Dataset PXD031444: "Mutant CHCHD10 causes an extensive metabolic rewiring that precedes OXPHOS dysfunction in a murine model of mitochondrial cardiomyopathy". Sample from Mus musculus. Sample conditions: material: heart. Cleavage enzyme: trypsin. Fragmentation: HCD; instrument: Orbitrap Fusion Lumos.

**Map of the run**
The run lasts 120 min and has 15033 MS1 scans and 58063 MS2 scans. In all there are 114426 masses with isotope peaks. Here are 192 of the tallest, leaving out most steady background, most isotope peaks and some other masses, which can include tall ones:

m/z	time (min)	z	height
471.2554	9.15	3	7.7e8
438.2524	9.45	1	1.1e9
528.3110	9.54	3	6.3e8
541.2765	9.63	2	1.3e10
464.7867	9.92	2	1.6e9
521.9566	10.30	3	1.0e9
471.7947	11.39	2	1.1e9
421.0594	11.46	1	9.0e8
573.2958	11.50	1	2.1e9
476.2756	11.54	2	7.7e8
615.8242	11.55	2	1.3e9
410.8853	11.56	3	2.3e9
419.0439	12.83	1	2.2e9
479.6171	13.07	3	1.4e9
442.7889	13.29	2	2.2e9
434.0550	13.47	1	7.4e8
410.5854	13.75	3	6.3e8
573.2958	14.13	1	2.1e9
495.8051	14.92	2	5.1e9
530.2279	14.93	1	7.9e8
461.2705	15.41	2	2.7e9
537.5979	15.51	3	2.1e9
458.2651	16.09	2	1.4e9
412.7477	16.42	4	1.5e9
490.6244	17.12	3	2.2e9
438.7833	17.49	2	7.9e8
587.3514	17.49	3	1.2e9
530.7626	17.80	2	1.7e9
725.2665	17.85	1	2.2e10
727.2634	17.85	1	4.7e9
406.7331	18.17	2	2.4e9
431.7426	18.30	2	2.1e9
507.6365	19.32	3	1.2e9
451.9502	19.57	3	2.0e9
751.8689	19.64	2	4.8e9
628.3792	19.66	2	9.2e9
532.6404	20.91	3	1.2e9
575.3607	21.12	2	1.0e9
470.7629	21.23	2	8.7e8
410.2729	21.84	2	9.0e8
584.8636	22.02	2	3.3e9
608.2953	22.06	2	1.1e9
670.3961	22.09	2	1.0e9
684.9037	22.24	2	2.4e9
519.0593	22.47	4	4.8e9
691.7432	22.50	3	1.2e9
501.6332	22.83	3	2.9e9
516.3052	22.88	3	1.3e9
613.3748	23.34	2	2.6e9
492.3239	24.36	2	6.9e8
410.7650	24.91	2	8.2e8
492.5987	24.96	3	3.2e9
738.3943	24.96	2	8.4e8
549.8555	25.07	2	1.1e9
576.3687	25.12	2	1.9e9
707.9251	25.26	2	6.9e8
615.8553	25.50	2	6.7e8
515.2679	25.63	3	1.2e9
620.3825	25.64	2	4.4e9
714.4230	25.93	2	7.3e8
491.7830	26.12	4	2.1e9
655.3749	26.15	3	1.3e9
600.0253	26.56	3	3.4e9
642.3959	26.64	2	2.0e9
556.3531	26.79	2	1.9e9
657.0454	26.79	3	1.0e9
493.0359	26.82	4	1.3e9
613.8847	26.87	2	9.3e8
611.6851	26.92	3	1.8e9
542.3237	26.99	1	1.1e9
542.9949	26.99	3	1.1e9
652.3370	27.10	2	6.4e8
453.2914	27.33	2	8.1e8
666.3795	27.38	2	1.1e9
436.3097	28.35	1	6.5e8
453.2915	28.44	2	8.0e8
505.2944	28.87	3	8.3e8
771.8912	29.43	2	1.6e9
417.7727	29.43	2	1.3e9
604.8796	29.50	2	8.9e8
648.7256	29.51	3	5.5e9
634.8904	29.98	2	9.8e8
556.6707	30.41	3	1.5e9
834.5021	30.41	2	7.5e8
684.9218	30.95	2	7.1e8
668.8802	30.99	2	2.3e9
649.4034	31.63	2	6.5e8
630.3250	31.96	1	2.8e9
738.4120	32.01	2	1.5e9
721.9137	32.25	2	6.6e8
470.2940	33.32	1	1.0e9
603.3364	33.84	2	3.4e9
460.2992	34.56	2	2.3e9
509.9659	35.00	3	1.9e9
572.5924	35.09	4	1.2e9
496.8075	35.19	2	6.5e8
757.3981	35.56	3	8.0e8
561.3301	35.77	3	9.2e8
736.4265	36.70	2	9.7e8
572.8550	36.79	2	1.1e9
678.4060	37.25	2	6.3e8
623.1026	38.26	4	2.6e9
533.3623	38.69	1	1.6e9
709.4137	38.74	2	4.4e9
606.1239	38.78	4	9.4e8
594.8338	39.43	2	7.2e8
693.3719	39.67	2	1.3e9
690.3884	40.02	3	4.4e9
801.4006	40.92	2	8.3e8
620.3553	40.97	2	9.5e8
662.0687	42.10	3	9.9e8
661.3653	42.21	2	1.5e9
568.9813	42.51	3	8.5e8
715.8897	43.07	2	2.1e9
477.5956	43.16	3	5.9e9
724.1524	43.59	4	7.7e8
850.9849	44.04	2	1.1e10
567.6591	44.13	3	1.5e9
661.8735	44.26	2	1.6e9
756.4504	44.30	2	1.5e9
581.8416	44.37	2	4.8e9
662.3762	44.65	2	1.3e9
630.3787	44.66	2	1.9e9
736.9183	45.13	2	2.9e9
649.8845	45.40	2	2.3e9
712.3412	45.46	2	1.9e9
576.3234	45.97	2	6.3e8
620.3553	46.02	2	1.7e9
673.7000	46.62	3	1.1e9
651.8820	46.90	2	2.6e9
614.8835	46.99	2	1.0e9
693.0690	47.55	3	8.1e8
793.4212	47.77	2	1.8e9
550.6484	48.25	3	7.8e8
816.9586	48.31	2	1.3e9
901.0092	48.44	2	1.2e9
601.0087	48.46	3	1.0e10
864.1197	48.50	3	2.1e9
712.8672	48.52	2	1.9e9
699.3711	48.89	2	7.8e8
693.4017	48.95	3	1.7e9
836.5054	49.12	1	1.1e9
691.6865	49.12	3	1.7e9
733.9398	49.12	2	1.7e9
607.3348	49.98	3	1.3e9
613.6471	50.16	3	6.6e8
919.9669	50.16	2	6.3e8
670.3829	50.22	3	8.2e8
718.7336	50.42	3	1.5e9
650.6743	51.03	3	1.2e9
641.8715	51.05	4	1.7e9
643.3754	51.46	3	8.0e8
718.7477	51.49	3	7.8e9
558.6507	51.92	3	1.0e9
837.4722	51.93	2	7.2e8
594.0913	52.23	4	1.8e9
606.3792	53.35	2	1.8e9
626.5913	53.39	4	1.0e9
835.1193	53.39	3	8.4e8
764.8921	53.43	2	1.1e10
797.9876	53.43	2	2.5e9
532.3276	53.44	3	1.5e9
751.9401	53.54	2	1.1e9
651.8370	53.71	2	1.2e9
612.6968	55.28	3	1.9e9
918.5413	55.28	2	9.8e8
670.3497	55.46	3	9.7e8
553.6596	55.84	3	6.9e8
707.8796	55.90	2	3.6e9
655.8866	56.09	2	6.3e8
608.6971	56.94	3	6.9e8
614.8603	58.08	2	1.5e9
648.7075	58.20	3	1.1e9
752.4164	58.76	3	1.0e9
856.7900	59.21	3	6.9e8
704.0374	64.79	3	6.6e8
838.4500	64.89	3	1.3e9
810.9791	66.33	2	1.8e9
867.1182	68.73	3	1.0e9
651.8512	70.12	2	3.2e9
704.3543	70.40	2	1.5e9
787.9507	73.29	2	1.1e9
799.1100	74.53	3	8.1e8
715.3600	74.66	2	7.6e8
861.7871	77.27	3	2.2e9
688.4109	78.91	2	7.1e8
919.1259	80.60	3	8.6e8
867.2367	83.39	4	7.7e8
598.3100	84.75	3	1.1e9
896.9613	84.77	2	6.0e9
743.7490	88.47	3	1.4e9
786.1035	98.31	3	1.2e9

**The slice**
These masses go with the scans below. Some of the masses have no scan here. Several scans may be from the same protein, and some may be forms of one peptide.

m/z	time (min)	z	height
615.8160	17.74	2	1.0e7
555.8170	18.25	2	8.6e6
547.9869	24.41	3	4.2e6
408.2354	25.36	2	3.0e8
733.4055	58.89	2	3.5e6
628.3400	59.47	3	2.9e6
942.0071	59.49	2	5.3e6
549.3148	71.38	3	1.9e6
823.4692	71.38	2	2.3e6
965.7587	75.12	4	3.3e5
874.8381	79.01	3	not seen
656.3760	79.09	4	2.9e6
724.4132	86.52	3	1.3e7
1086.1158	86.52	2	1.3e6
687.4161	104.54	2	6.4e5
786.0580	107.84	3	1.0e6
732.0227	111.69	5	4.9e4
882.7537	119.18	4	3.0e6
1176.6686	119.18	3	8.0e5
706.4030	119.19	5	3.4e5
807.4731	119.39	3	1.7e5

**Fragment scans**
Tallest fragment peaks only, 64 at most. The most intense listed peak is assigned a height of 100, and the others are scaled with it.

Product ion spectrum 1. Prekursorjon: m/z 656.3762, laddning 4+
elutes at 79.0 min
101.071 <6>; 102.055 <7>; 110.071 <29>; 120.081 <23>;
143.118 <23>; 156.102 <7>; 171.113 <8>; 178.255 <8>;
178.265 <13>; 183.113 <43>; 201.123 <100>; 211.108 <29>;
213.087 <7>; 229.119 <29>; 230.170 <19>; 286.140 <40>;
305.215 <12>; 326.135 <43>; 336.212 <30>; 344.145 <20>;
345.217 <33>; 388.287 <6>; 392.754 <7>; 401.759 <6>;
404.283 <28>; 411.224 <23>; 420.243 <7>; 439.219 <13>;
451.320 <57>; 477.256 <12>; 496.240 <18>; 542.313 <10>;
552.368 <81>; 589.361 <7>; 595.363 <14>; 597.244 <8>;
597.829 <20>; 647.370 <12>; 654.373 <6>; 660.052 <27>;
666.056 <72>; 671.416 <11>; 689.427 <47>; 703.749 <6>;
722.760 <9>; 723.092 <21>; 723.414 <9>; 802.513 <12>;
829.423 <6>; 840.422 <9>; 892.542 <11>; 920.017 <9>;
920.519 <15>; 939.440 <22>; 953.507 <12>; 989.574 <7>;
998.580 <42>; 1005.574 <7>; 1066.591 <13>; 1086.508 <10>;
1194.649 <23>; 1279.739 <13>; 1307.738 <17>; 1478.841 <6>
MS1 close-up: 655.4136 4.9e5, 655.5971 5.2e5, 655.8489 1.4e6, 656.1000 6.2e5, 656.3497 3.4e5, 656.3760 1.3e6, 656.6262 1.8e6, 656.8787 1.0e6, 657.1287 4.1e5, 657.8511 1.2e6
Peak assignments: 451.32 (y1), 552.37 (y2), 689.43 (y3), 345.22 (y3++), 802.51 (y4), 401.76 (y4++), 892.54 (y13++), 595.36 (y13+++), 998.58 (y15++), 666.06 (y15+++), 703.75 (y16+++), 722.76 (y17+++), 229.12 (b2), 344.15 (b3), 671.42 (y3-H2O), 336.21 (y3-H2O++), 392.75 (y4-H2O++), 989.57 (y15-H2O++), 211.11 (b2-H2O), 326.14 (b3-H2O), 439.22 (b4-H2O), 496.24 (b5-H2O), 102.06 (a1), 201.12 (a2), 143.12 (internal IG-CO), 171.11 (internal IG), 213.09 (internal PD), 286.14 (internal DIG), 101.07 (immonium Q), 110.07 (immonium H), 305.22 (cleaved tag), 723.09 (y17+++ isotope)
Possible identities:
  EVDIGIPDATGRLEILQIHTK(tmtpro) 0.99

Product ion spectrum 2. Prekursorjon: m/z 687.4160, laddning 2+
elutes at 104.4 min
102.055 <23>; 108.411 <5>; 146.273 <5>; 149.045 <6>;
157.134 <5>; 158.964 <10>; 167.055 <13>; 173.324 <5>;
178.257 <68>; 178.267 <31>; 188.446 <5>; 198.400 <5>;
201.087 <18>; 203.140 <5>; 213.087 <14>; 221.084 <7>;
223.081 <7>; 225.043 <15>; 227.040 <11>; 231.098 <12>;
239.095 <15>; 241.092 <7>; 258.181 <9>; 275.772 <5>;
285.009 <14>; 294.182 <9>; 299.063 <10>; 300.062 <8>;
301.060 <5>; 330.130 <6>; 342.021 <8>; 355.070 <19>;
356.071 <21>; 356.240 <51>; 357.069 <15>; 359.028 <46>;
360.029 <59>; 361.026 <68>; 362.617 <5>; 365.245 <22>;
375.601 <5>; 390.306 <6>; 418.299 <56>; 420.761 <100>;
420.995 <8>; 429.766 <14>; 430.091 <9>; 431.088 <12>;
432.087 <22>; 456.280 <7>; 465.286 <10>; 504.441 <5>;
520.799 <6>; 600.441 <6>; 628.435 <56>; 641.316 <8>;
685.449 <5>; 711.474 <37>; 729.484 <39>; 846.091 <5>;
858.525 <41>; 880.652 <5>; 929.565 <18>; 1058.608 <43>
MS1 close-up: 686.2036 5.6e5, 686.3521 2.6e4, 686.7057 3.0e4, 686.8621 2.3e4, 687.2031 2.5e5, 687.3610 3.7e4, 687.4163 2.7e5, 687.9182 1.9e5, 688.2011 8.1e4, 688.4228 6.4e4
Peak assignments: 203.14 (y2), 418.30 (b1), 628.44 (b3), 729.48 (b4), 858.53 (b5), 929.57 (b6), 1058.61 (b7), 711.47 (b4-H2O), 390.31 (a1), 600.44 (a3), 330.13 (internal EAE), 641.32 (internal PLTEAE), 102.06 (immonium E)
Possible identities:
  (tmtpro)-LPLTEAELAL 0.99

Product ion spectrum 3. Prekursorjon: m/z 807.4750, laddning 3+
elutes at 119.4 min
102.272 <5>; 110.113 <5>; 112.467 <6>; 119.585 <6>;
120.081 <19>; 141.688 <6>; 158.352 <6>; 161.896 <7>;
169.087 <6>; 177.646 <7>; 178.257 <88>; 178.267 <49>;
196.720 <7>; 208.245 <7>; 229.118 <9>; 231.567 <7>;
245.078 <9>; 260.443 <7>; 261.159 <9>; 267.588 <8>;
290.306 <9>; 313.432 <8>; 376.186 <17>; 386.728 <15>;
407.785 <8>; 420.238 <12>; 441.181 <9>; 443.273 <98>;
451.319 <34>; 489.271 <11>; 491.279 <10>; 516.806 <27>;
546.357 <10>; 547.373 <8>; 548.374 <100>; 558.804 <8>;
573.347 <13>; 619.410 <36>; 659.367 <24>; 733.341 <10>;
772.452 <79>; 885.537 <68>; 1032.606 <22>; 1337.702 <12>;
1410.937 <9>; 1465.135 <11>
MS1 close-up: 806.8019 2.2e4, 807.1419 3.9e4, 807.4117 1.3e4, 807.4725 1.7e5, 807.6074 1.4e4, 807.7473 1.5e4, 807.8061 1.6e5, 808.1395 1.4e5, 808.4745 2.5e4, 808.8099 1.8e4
Peak assignments: 451.32 (y1), 548.37 (y2), 619.41 (y3), 420.24 (b1), 491.28 (b2), 659.37 (b4), 772.45 (b5), 885.54 (b6), 1032.61 (b7), 229.12 (internal ID), 245.08 (internal DE), 261.16 (internal IF), 376.19 (internal FID), 489.27 (internal IFID), 120.08 (immonium F)
Possible identities:
  (tmtpro)-N(deam)APAIIFIDELDAIAPK(tmtpro) 0.90

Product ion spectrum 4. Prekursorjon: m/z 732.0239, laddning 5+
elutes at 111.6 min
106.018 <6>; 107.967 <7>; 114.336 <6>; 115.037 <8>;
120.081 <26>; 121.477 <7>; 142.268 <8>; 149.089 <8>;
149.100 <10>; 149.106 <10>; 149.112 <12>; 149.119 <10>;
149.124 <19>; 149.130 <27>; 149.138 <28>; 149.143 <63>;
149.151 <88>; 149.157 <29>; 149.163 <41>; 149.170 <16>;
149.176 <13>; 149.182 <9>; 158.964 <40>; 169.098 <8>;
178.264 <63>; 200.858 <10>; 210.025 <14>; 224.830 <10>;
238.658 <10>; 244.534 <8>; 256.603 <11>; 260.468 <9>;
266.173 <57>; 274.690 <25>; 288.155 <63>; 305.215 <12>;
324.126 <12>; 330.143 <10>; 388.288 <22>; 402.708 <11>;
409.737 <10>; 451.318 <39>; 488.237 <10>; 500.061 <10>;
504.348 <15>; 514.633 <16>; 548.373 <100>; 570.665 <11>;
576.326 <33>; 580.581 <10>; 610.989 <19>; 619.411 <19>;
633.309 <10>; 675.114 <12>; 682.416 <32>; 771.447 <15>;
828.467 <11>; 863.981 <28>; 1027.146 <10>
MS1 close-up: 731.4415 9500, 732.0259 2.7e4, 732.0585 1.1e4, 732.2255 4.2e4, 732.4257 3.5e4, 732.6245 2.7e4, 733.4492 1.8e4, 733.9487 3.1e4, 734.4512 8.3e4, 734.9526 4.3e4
Compared with scan 3, this peptide measures about 1235.68 Da heavier. Shared peaks include that scan's y1, y2 and y3.
Peak assignments: 451.32 (y1), 548.37 (y2), 274.69 (y2++), 619.41 (y3), 504.35 (b2), 771.45 (b8++), 514.63 (b8+++), 828.47 (b9++), 863.98 (b10++), 576.33 (b10+++), 120.08 (immonium F), 305.22 (cleaved tag)
Possible identities:
  (tmtpro)-KAFEEAEK(tmtpro)NAPAIIFIDELDAIAPK(tmtpro) 0.55
  K(tmtpro)AFEEAEK(tmtpro)NAPAIIFIDELDAIAPK(tmtpro) 0.30
  another sequence or form 0.15
Localization is not certain.

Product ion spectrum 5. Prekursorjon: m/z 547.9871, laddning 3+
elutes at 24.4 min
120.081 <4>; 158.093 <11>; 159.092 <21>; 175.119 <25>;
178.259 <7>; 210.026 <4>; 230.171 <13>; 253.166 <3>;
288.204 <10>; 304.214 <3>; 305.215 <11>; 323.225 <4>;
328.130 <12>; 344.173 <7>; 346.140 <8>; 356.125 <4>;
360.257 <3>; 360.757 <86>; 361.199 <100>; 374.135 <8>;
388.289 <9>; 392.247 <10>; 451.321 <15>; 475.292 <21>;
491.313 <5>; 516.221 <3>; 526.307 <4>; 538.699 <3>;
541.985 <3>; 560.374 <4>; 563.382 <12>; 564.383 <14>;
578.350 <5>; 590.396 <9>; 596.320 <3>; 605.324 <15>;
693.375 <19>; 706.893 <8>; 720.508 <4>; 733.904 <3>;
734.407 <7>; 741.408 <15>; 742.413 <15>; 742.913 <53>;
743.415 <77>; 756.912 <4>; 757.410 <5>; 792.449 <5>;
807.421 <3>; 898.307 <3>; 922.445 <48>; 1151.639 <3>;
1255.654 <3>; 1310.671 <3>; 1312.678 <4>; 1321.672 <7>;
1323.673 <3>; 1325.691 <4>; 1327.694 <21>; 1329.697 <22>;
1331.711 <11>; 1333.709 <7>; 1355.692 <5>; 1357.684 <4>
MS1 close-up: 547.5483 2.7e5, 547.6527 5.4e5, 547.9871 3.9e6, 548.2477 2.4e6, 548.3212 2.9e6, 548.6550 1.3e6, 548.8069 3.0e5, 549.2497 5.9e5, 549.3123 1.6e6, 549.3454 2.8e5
Peak assignments: 451.32 (y1), 304.21 (y2++), 720.51 (y3), 360.76 (y3++), 475.29 (y5++), 1151.64 (y7), 392.25 (b1), 491.31 (b2), 578.35 (b3), 693.38 (b4), 807.42 (b5), 922.45 (b6), 596.32 (b8++), 590.40 (y2-NH3), 541.99 (prec-H2O+++), 305.22 (cleaved tag)
Possible identities:
  (tmtpro)-SVSDNDIRK(tmtpro) 0.99

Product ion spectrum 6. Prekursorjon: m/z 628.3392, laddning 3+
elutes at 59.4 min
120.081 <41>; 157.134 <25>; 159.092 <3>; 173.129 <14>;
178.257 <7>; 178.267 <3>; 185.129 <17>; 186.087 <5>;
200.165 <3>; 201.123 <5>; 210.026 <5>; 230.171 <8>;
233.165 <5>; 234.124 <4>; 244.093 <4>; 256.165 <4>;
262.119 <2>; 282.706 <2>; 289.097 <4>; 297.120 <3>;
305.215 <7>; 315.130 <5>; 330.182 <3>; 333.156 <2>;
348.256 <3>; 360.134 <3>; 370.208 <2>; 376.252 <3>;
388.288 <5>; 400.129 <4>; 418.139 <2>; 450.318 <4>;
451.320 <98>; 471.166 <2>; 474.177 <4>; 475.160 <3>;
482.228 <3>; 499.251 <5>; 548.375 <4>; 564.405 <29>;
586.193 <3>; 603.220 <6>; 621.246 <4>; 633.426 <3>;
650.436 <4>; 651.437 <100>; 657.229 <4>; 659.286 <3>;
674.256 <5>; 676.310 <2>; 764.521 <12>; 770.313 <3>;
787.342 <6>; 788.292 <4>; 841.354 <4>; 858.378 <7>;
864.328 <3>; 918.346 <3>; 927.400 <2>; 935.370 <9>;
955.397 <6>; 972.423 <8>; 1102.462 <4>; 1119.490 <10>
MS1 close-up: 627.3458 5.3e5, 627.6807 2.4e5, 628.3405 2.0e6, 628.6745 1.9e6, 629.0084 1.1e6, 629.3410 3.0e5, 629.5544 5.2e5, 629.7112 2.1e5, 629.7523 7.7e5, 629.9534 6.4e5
Peak assignments: 451.32 (y1), 564.41 (y2), 282.71 (y2++), 651.44 (y3), 764.52 (y4), 185.13 (b2), 256.17 (b3), 370.21 (b4), 499.25 (b5), 659.29 (b6), 787.34 (b7), 858.38 (b8), 972.42 (b9), 1119.49 (b10), 633.43 (y3-H2O), 482.23 (b5-NH3), 770.31 (b7-NH3), 841.35 (b8-NH3), 955.40 (b9-NH3), 1102.46 (b10-NH3), 157.13 (a2), 173.13 (internal IS-CO), 186.09 (internal AN), 201.12 (internal IS), 234.12 (internal NF-CO), 244.09 (internal NE), 262.12 (internal NF), 289.10 (internal C(cam)Q), 297.12 (internal ANE-H2O), 315.13 (internal ANE), 333.16 (internal ANF), 360.13 (internal C(cam)QA), 400.13 (internal EC(cam)Q-H2O), 418.14 (internal EC(cam)Q), 474.18 (internal C(cam)QAN), 475.16 (internal ANEC(cam)), 120.08 (immonium F), 305.22 (cleaved tag)
Possible identities:
  AIANEC(cam)QANFISIK(tmtpro) 0.99

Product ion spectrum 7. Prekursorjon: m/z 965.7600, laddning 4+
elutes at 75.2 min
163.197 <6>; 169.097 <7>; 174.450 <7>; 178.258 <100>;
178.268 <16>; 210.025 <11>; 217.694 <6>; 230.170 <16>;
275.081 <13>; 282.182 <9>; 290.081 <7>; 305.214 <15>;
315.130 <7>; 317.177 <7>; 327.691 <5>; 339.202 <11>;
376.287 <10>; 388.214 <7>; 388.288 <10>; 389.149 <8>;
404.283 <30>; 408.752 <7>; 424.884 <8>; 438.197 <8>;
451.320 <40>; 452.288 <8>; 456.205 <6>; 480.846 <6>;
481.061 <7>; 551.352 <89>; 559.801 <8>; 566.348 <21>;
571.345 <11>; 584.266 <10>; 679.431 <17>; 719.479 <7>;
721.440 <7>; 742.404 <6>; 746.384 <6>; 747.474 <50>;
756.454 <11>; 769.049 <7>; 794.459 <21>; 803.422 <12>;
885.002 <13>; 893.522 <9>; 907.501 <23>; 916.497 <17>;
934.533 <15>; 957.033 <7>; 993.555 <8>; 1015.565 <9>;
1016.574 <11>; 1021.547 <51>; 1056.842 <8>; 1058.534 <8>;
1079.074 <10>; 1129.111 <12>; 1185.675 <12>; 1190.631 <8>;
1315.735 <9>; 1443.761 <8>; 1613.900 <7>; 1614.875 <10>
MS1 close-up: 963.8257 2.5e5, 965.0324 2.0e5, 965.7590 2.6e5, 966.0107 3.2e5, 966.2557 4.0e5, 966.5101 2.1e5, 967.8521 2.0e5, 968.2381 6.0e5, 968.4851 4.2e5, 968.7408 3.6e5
Peak assignments: 451.32 (y1), 566.35 (y2), 679.43 (y3), 794.46 (y4), 893.52 (y5), 756.45 (y8++), 885.00 (y10++), 934.53 (y11++), 1079.07 (y13++), 404.28 (b1), 551.35 (b2), 747.47 (b4), 907.50 (b5), 1021.55 (b6), 376.29 (a1), 719.48 (a4), 993.56 (a6), 169.10 (internal PA), 275.08 (internal C(cam)N), 290.08 (internal C(cam)E), 315.13 (internal GEQ), 389.15 (internal VC(cam)E), 584.27 (internal PATGEQ), 305.21 (cleaved tag)
Possible identities:
  (tmtpro)-VFPVC(cam)NPATGEQVC(cam)EVQEADK(tmtpro)VDIDK(tmtpro) 0.99

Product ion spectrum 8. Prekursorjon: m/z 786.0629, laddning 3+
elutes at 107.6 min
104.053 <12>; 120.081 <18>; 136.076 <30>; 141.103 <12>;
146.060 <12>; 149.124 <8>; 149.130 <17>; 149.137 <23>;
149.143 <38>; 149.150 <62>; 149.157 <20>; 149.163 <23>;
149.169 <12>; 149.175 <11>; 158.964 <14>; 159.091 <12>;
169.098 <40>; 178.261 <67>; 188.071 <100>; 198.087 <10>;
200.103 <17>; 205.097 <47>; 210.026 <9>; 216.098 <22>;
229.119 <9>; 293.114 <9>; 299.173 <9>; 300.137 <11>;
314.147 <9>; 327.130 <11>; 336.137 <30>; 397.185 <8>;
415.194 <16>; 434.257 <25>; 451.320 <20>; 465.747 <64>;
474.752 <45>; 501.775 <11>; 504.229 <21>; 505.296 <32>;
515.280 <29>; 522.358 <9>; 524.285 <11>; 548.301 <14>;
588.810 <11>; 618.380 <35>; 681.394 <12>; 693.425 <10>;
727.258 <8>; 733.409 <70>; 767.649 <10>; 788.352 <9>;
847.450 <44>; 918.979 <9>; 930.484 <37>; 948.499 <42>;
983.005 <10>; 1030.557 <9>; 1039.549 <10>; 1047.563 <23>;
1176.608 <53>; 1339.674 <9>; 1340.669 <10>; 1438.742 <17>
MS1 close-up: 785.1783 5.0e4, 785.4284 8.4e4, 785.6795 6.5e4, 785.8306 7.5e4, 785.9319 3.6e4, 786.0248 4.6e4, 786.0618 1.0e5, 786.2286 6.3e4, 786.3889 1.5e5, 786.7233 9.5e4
Peak assignments: 205.10 (y1), 336.14 (y2), 504.23 (y4), 434.26 (b1), 505.30 (b2), 618.38 (b3), 733.41 (b4), 847.45 (b5), 948.50 (b6), 1047.56 (b7), 1176.61 (b8), 1339.67 (b9), 1438.74 (b10), 930.48 (b6-H2O), 299.17 (internal VAQ), 300.14 (internal PAM), 314.15 (internal AQN), 415.19 (internal AQNT), 104.05 (immonium M), 136.08 (immonium Y), 159.09 (immonium W), 1340.67 (b9 isotope)
Possible identities:
  (tmtpro)-EALDNTVEYVAQNTPAMW 0.90

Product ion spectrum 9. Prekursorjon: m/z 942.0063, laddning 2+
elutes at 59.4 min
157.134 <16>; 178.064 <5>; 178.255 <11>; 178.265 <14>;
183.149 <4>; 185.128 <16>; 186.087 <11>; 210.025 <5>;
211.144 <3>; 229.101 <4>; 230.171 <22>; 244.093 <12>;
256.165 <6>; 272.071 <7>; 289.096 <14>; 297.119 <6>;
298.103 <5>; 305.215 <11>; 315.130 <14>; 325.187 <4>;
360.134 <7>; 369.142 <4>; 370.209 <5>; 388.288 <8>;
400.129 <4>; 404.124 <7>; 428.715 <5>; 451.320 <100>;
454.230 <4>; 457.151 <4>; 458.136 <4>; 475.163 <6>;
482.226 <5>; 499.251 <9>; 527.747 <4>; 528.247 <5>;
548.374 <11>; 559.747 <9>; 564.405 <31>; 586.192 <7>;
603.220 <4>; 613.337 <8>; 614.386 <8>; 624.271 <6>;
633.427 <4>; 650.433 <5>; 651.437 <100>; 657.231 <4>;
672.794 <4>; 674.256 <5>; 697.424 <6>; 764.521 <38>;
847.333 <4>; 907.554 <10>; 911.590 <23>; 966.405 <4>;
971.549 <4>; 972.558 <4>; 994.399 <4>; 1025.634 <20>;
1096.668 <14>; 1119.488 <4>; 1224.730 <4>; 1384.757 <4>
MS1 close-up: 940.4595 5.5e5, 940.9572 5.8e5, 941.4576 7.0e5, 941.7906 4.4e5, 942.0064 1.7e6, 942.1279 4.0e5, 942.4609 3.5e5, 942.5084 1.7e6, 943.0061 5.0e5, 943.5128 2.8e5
Same neutral mass as scan 6, at another charge and at about the same time. Shared peaks include scan 6's b3, b4, b5, b10, y1, y2, y3 and y4.
Peak assignments: 451.32 (y1), 564.41 (y2), 651.44 (y3), 764.52 (y4), 911.59 (y5), 1025.63 (y6), 1096.67 (y7), 1224.73 (y8), 1384.76 (y9), 185.13 (b2), 256.17 (b3), 370.21 (b4), 499.25 (b5), 1119.49 (b10), 633.43 (y3-H2O), 482.23 (b5-NH3), 157.13 (a2), 186.09 (internal AN), 244.09 (internal NE), 289.10 (internal C(cam)Q), 297.12 (internal ANE-H2O), 315.13 (internal ANE), 360.13 (internal C(cam)QA), 404.12 (internal NEC(cam)), 475.16 (internal ANEC(cam)), 305.22 (cleaved tag)
Possible identities:
  AIANEC(cam)QANFISIK(tmtpro) 0.99

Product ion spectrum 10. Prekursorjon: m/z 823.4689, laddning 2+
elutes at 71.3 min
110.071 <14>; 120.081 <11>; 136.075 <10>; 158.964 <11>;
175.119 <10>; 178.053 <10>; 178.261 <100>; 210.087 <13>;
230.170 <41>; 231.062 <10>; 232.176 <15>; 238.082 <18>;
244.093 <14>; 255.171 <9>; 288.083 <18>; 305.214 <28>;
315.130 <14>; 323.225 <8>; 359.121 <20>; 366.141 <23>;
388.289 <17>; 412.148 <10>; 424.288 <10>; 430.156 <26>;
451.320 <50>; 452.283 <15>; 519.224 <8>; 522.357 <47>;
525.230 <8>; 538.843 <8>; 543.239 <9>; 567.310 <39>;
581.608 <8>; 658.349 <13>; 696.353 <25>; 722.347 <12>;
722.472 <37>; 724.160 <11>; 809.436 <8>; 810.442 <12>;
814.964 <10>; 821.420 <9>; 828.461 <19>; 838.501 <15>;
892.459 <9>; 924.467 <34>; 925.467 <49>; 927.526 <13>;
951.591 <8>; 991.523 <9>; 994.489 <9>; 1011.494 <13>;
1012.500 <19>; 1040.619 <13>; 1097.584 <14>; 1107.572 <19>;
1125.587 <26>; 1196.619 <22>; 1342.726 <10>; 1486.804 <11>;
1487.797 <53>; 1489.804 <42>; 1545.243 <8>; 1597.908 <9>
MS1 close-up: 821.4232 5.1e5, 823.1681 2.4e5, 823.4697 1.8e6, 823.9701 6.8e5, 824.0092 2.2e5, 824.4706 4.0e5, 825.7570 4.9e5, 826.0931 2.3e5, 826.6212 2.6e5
Peak assignments: 451.32 (y1), 522.36 (y2), 722.47 (y4), 452.28 (b1), 567.31 (b2), 696.35 (b3), 809.44 (b4), 924.47 (b5), 1011.49 (b6), 424.29 (a1), 120.08 (immonium F), 305.21 (cleaved tag)
Possible identities:
  (tmtpro)-FDELDSIAK(tmtpro) 0.99

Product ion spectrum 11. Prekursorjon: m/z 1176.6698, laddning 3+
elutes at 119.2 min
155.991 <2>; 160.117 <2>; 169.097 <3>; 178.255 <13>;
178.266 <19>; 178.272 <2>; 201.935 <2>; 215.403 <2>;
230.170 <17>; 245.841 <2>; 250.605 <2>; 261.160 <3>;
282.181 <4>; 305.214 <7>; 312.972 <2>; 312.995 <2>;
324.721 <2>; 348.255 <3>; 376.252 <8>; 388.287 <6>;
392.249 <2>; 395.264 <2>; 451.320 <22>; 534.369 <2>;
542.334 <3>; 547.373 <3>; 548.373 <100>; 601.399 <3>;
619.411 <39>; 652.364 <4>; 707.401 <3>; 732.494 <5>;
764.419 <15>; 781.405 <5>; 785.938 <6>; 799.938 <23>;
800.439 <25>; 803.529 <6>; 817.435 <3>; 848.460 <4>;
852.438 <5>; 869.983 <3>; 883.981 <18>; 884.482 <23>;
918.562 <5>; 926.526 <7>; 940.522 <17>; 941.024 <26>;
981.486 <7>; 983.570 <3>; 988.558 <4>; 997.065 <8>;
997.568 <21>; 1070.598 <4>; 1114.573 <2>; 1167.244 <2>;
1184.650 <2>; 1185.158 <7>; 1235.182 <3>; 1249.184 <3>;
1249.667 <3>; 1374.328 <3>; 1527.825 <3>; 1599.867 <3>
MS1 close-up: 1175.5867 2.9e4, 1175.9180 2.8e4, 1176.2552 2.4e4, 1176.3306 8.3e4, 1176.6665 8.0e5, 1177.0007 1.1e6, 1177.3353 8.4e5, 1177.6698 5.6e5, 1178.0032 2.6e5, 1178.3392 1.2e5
Relative to scan 3, this peptide measures about 1107.58 Da heavier. The peaks in common include scan 3's y1, y2 and y3. Moved by the same mass: that scan's b1 to 1527.83 (b8 here).
Peak assignments: 451.32 (y1), 548.37 (y2), 619.41 (y3), 732.49 (y4), 803.53 (y5), 918.56 (y6), 376.25 (b1), 652.36 (b3), 781.41 (b4), 852.44 (b5), 981.49 (b6), 707.40 (b7++), 1527.83 (b8), 764.42 (b8++), 799.94 (b9++), 848.46 (b10++), 883.98 (b11++), 940.52 (b12++), 997.07 (b13++), 1070.60 (b14++), 1184.65 (b16++), 1249.18 (b17++), 601.40 (y3-H2O), 988.56 (b13-NH3++), 348.26 (a1), 169.10 (internal AP), 261.16 (internal IF), 282.18 (internal PAI), 395.26 (internal PAII), 542.33 (internal PAIIF), 305.21 (cleaved tag), 800.44 (b9++ isotope), 884.48 (b11++ isotope), 941.02 (b12++ isotope)
Possible identities:
  (tmtpro)-AFEEAEK(tmtpro)NAPAIIFIDELDAIAPK(tmtpro) 0.99

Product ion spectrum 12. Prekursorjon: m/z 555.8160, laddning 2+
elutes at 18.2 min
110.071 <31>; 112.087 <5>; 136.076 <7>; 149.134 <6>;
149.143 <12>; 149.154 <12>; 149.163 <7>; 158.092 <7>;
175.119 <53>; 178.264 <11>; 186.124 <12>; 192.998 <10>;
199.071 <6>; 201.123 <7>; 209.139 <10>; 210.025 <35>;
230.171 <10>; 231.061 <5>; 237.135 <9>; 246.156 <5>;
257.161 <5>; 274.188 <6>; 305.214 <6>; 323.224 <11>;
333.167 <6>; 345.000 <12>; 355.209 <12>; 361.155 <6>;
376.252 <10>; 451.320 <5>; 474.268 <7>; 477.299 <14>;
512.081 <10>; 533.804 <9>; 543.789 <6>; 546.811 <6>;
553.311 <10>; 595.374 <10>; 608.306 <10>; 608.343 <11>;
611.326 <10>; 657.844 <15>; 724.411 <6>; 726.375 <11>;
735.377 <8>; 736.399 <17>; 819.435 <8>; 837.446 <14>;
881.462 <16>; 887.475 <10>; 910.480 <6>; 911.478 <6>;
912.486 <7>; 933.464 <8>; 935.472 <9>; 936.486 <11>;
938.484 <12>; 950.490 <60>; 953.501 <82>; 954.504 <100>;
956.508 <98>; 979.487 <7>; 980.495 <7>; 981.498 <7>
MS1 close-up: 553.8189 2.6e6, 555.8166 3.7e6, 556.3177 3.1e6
Peak assignments: 175.12 (y1), 274.19 (y2), 735.38 (y6), 376.25 (b1), 477.30 (b2), 608.34 (b3), 736.40 (b4), 837.45 (b5), 158.09 (y1-NH3), 257.16 (y2-NH3), 819.44 (b5-H2O), 546.81 (prec-H2O++), 112.09 (immonium R-NH3), 305.21 (cleaved tag)
Possible identities:
  (tmtpro)-ATMQTVR 0.99

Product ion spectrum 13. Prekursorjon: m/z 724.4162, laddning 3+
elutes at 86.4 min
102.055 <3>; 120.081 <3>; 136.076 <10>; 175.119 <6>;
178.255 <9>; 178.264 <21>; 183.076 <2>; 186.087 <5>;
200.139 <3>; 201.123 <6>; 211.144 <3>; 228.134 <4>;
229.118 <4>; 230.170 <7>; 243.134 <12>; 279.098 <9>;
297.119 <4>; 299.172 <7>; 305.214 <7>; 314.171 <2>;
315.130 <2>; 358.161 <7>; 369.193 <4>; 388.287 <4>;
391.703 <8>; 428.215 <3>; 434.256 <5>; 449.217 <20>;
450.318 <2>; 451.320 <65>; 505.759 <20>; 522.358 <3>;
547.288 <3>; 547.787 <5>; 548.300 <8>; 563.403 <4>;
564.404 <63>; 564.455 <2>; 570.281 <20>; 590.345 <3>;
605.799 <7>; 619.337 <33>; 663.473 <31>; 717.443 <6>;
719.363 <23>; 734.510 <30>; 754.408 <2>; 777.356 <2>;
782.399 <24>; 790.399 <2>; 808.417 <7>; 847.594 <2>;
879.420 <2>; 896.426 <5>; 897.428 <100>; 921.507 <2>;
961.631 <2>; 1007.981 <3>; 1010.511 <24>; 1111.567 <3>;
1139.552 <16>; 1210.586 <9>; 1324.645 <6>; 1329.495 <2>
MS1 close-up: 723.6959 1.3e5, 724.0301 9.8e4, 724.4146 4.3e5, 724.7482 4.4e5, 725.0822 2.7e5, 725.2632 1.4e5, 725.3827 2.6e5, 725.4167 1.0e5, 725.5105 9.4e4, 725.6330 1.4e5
Peak assignments: 451.32 (y1), 564.40 (y2), 663.47 (y3), 734.51 (y4), 847.59 (y5), 961.63 (y6), 434.26 (b1), 548.30 (b2), 619.34 (b3), 782.40 (b4), 897.43 (b5), 1010.51 (b6), 1139.55 (b7), 1210.59 (b8), 1324.65 (b9), 879.42 (b5-H2O), 754.41 (a4), 186.09 (internal NA), 200.14 (internal NL-CO), 201.12 (internal DL-CO), 228.13 (internal NL), 229.12 (internal DL), 243.13 (internal LE), 279.10 (internal YD), 297.12 (internal EAN-H2O), 299.17 (internal ANL), 314.17 (internal LEA), 315.13 (internal EAN), 358.16 (internal DLE), 428.22 (internal LEAN), 102.06 (immonium E), 136.08 (immonium Y), 305.21 (cleaved tag)
Possible identities:
  (tmtpro)-ENAYDLEANLAVLK(tmtpro) 0.99

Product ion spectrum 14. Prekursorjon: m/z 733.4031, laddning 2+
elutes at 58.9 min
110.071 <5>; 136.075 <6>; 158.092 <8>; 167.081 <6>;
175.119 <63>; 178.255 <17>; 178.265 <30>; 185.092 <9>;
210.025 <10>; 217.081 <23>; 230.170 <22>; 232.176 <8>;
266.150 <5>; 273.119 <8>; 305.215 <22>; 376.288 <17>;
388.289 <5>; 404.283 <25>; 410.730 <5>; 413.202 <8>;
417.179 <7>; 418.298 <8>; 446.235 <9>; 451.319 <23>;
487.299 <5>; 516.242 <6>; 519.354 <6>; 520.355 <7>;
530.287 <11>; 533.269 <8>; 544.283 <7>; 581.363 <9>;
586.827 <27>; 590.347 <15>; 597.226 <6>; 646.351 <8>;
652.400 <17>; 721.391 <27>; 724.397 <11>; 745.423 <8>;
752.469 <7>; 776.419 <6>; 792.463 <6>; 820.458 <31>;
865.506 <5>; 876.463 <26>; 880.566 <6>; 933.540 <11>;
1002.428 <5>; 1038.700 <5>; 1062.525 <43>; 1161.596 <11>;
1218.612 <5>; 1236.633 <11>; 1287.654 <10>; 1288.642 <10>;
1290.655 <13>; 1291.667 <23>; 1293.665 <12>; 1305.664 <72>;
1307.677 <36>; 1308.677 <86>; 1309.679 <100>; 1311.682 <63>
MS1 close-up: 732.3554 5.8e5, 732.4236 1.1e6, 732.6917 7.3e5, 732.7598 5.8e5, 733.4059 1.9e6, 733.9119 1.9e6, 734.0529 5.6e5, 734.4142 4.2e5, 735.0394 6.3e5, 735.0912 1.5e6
Peak assignments: 175.12 (y1), 446.24 (y4), 533.27 (y5), 646.35 (y6), 745.42 (y7), 876.46 (y8), 1062.53 (y10), 404.28 (b1), 590.35 (b3), 721.39 (b4), 820.46 (b5), 933.54 (b6), 158.09 (y1-NH3), 273.12 (y2-NH3), 516.24 (y5-NH3), 376.29 (a1), 792.46 (a5), 724.40 (prec-H2O++), 417.18 (internal GQ(deam)MV), 305.22 (cleaved tag)
Possible identities:
  (tmtpro)-VGQ(deam)MVISGVDR 0.98

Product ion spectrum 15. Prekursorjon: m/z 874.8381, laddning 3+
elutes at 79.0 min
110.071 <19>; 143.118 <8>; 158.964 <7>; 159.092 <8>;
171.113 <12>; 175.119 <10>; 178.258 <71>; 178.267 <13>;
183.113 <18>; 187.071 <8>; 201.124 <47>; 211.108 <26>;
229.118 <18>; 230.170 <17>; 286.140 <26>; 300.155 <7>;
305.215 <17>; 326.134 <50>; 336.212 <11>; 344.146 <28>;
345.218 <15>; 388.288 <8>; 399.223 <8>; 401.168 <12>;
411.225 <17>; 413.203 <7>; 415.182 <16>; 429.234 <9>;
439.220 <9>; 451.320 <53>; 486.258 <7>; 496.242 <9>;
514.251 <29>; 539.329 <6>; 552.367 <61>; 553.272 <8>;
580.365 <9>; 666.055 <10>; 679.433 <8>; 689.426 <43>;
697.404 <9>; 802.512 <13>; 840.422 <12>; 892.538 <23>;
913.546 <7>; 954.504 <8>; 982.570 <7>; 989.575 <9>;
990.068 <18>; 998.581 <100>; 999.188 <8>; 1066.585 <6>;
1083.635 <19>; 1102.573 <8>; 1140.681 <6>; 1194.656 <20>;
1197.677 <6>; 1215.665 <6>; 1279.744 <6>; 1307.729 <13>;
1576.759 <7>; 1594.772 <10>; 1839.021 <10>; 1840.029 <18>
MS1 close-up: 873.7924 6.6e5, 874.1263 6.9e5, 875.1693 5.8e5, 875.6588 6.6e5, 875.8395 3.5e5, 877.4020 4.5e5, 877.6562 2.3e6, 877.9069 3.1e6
The same neutral mass as scan 1, at another charge and at about the same time. Recurring here: that scan's b3, y1, y2, y3, y3++, y4, y13++ and y15++.
Peak assignments: 451.32 (y1), 552.37 (y2), 689.43 (y3), 345.22 (y3++), 802.51 (y4), 892.54 (y13++), 998.58 (y15++), 1083.64 (y17++), 229.12 (b2), 344.15 (b3), 514.25 (b5), 336.21 (y3-H2O++), 913.55 (y5-NH3), 989.58 (y15-H2O++), 990.07 (y15-NH3++), 211.11 (b2-H2O), 326.13 (b3-H2O), 439.22 (b4-H2O), 496.24 (b5-H2O), 201.12 (a2), 486.26 (a5), 143.12 (internal IG-CO), 171.11 (internal IG), 187.07 (internal DA), 286.14 (internal DIG), 399.22 (internal DIGI), 110.07 (immonium H), 305.22 (cleaved tag)
Possible identities:
  EVDIGIPDATGRLEILQIHTK(tmtpro) 0.90

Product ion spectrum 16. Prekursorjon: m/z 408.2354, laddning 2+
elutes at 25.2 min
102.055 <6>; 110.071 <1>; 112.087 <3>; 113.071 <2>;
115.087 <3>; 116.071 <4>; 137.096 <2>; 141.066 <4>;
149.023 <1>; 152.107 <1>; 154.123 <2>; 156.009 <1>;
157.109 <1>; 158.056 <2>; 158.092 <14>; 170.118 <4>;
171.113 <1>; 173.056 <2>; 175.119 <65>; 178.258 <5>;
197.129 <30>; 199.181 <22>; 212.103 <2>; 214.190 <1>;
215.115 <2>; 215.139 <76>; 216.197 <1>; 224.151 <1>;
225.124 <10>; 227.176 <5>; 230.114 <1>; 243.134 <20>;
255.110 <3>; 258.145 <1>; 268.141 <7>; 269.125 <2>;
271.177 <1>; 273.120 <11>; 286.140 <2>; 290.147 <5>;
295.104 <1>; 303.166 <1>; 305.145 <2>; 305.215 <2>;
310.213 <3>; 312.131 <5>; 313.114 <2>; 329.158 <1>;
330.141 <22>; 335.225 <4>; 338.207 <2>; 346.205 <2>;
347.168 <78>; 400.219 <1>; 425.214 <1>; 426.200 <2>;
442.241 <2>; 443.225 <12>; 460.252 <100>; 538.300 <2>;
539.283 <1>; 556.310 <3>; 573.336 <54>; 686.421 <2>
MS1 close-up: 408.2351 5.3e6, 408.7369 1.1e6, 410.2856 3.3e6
Peak assignments: 175.12 (y1), 460.25 (y4), 573.34 (y5), 686.42 (y6), 243.13 (b2), 157.11 (y1-H2O), 158.09 (y1-NH3), 442.24 (y4-H2O), 443.23 (y4-NH3), 556.31 (y5-NH3), 225.12 (b2-H2O), 338.21 (b3-H2O), 102.06 (a1), 215.14 (a2), 199.18 (internal IL-CO), 227.18 (internal IL), 286.14 (internal TSP), 112.09 (immonium R-NH3)
Possible identities:
  (ac)-SILTSPR 0.55
  another sequence or form 0.45

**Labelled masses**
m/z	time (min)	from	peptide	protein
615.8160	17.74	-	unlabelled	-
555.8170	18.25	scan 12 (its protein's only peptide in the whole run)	(tmtpro)-ATMQTVR	Inpp5a (rests on one peptide)
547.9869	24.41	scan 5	(tmtpro)-SVSDNDIRK(tmtpro)	Vcp
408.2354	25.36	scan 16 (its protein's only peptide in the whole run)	(ac)-SILTSPR (uncertain)	Cfap61, if the peptide is right (rests on one peptide)
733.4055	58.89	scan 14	(tmtpro)-VGQ(deam)MVISGVDR	Plin3
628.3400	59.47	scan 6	AIANEC(cam)QANFISIK(tmtpro)	Vcp
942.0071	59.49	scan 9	AIANEC(cam)QANFISIK(tmtpro)	Vcp
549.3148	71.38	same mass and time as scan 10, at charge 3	(tmtpro)-FDELDSIAK(tmtpro)	Vcp
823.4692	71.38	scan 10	(tmtpro)-FDELDSIAK(tmtpro)	Vcp
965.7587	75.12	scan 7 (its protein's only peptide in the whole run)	(tmtpro)-VFPVC(cam)NPATGEQVC(cam)EVQEADK(tmtpro)VDIDK(tmtpro)	Aldh1a2 (rests on one peptide)
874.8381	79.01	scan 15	EVDIGIPDATGRLEILQIHTK(tmtpro)	Vcp
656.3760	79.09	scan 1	EVDIGIPDATGRLEILQIHTK(tmtpro)	Vcp
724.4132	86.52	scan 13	(tmtpro)-ENAYDLEANLAVLK(tmtpro)	Eif3k
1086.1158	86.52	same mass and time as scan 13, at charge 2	(tmtpro)-ENAYDLEANLAVLK(tmtpro)	Eif3k
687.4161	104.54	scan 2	(tmtpro)-LPLTEAELAL	Plin3
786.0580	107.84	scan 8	(tmtpro)-EALDNTVEYVAQNTPAMW	Plin3
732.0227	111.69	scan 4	(tmtpro)-KAFEEAEK(tmtpro)NAPAIIFIDELDAIAPK(tmtpro) (site uncertain)	Vcp
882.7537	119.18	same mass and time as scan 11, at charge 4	(tmtpro)-AFEEAEK(tmtpro)NAPAIIFIDELDAIAPK(tmtpro)	Vcp
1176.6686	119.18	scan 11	(tmtpro)-AFEEAEK(tmtpro)NAPAIIFIDELDAIAPK(tmtpro)	Vcp
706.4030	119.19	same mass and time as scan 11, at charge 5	(tmtpro)-AFEEAEK(tmtpro)NAPAIIFIDELDAIAPK(tmtpro)	Vcp
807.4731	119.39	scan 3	(tmtpro)-N(deam)APAIIFIDELDAIAPK(tmtpro)	Vcp

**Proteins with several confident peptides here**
- Scans 1, 3, 4, 5, 6, 9, 10, 11 and 15: 7 peptides of Transitional endoplasmic reticulum ATPase (Vcp, Q01853). These scans cover residues 288-312, 366-386, 530-543, 576-584 and 746-754 of its 806 residues.
- Scans 2, 8 and 14: 3 peptides of Perilipin-3 (Plin3, Q9DBG5). These scans cover residues 185-195, 208-217 and 403-420 of its 437 residues.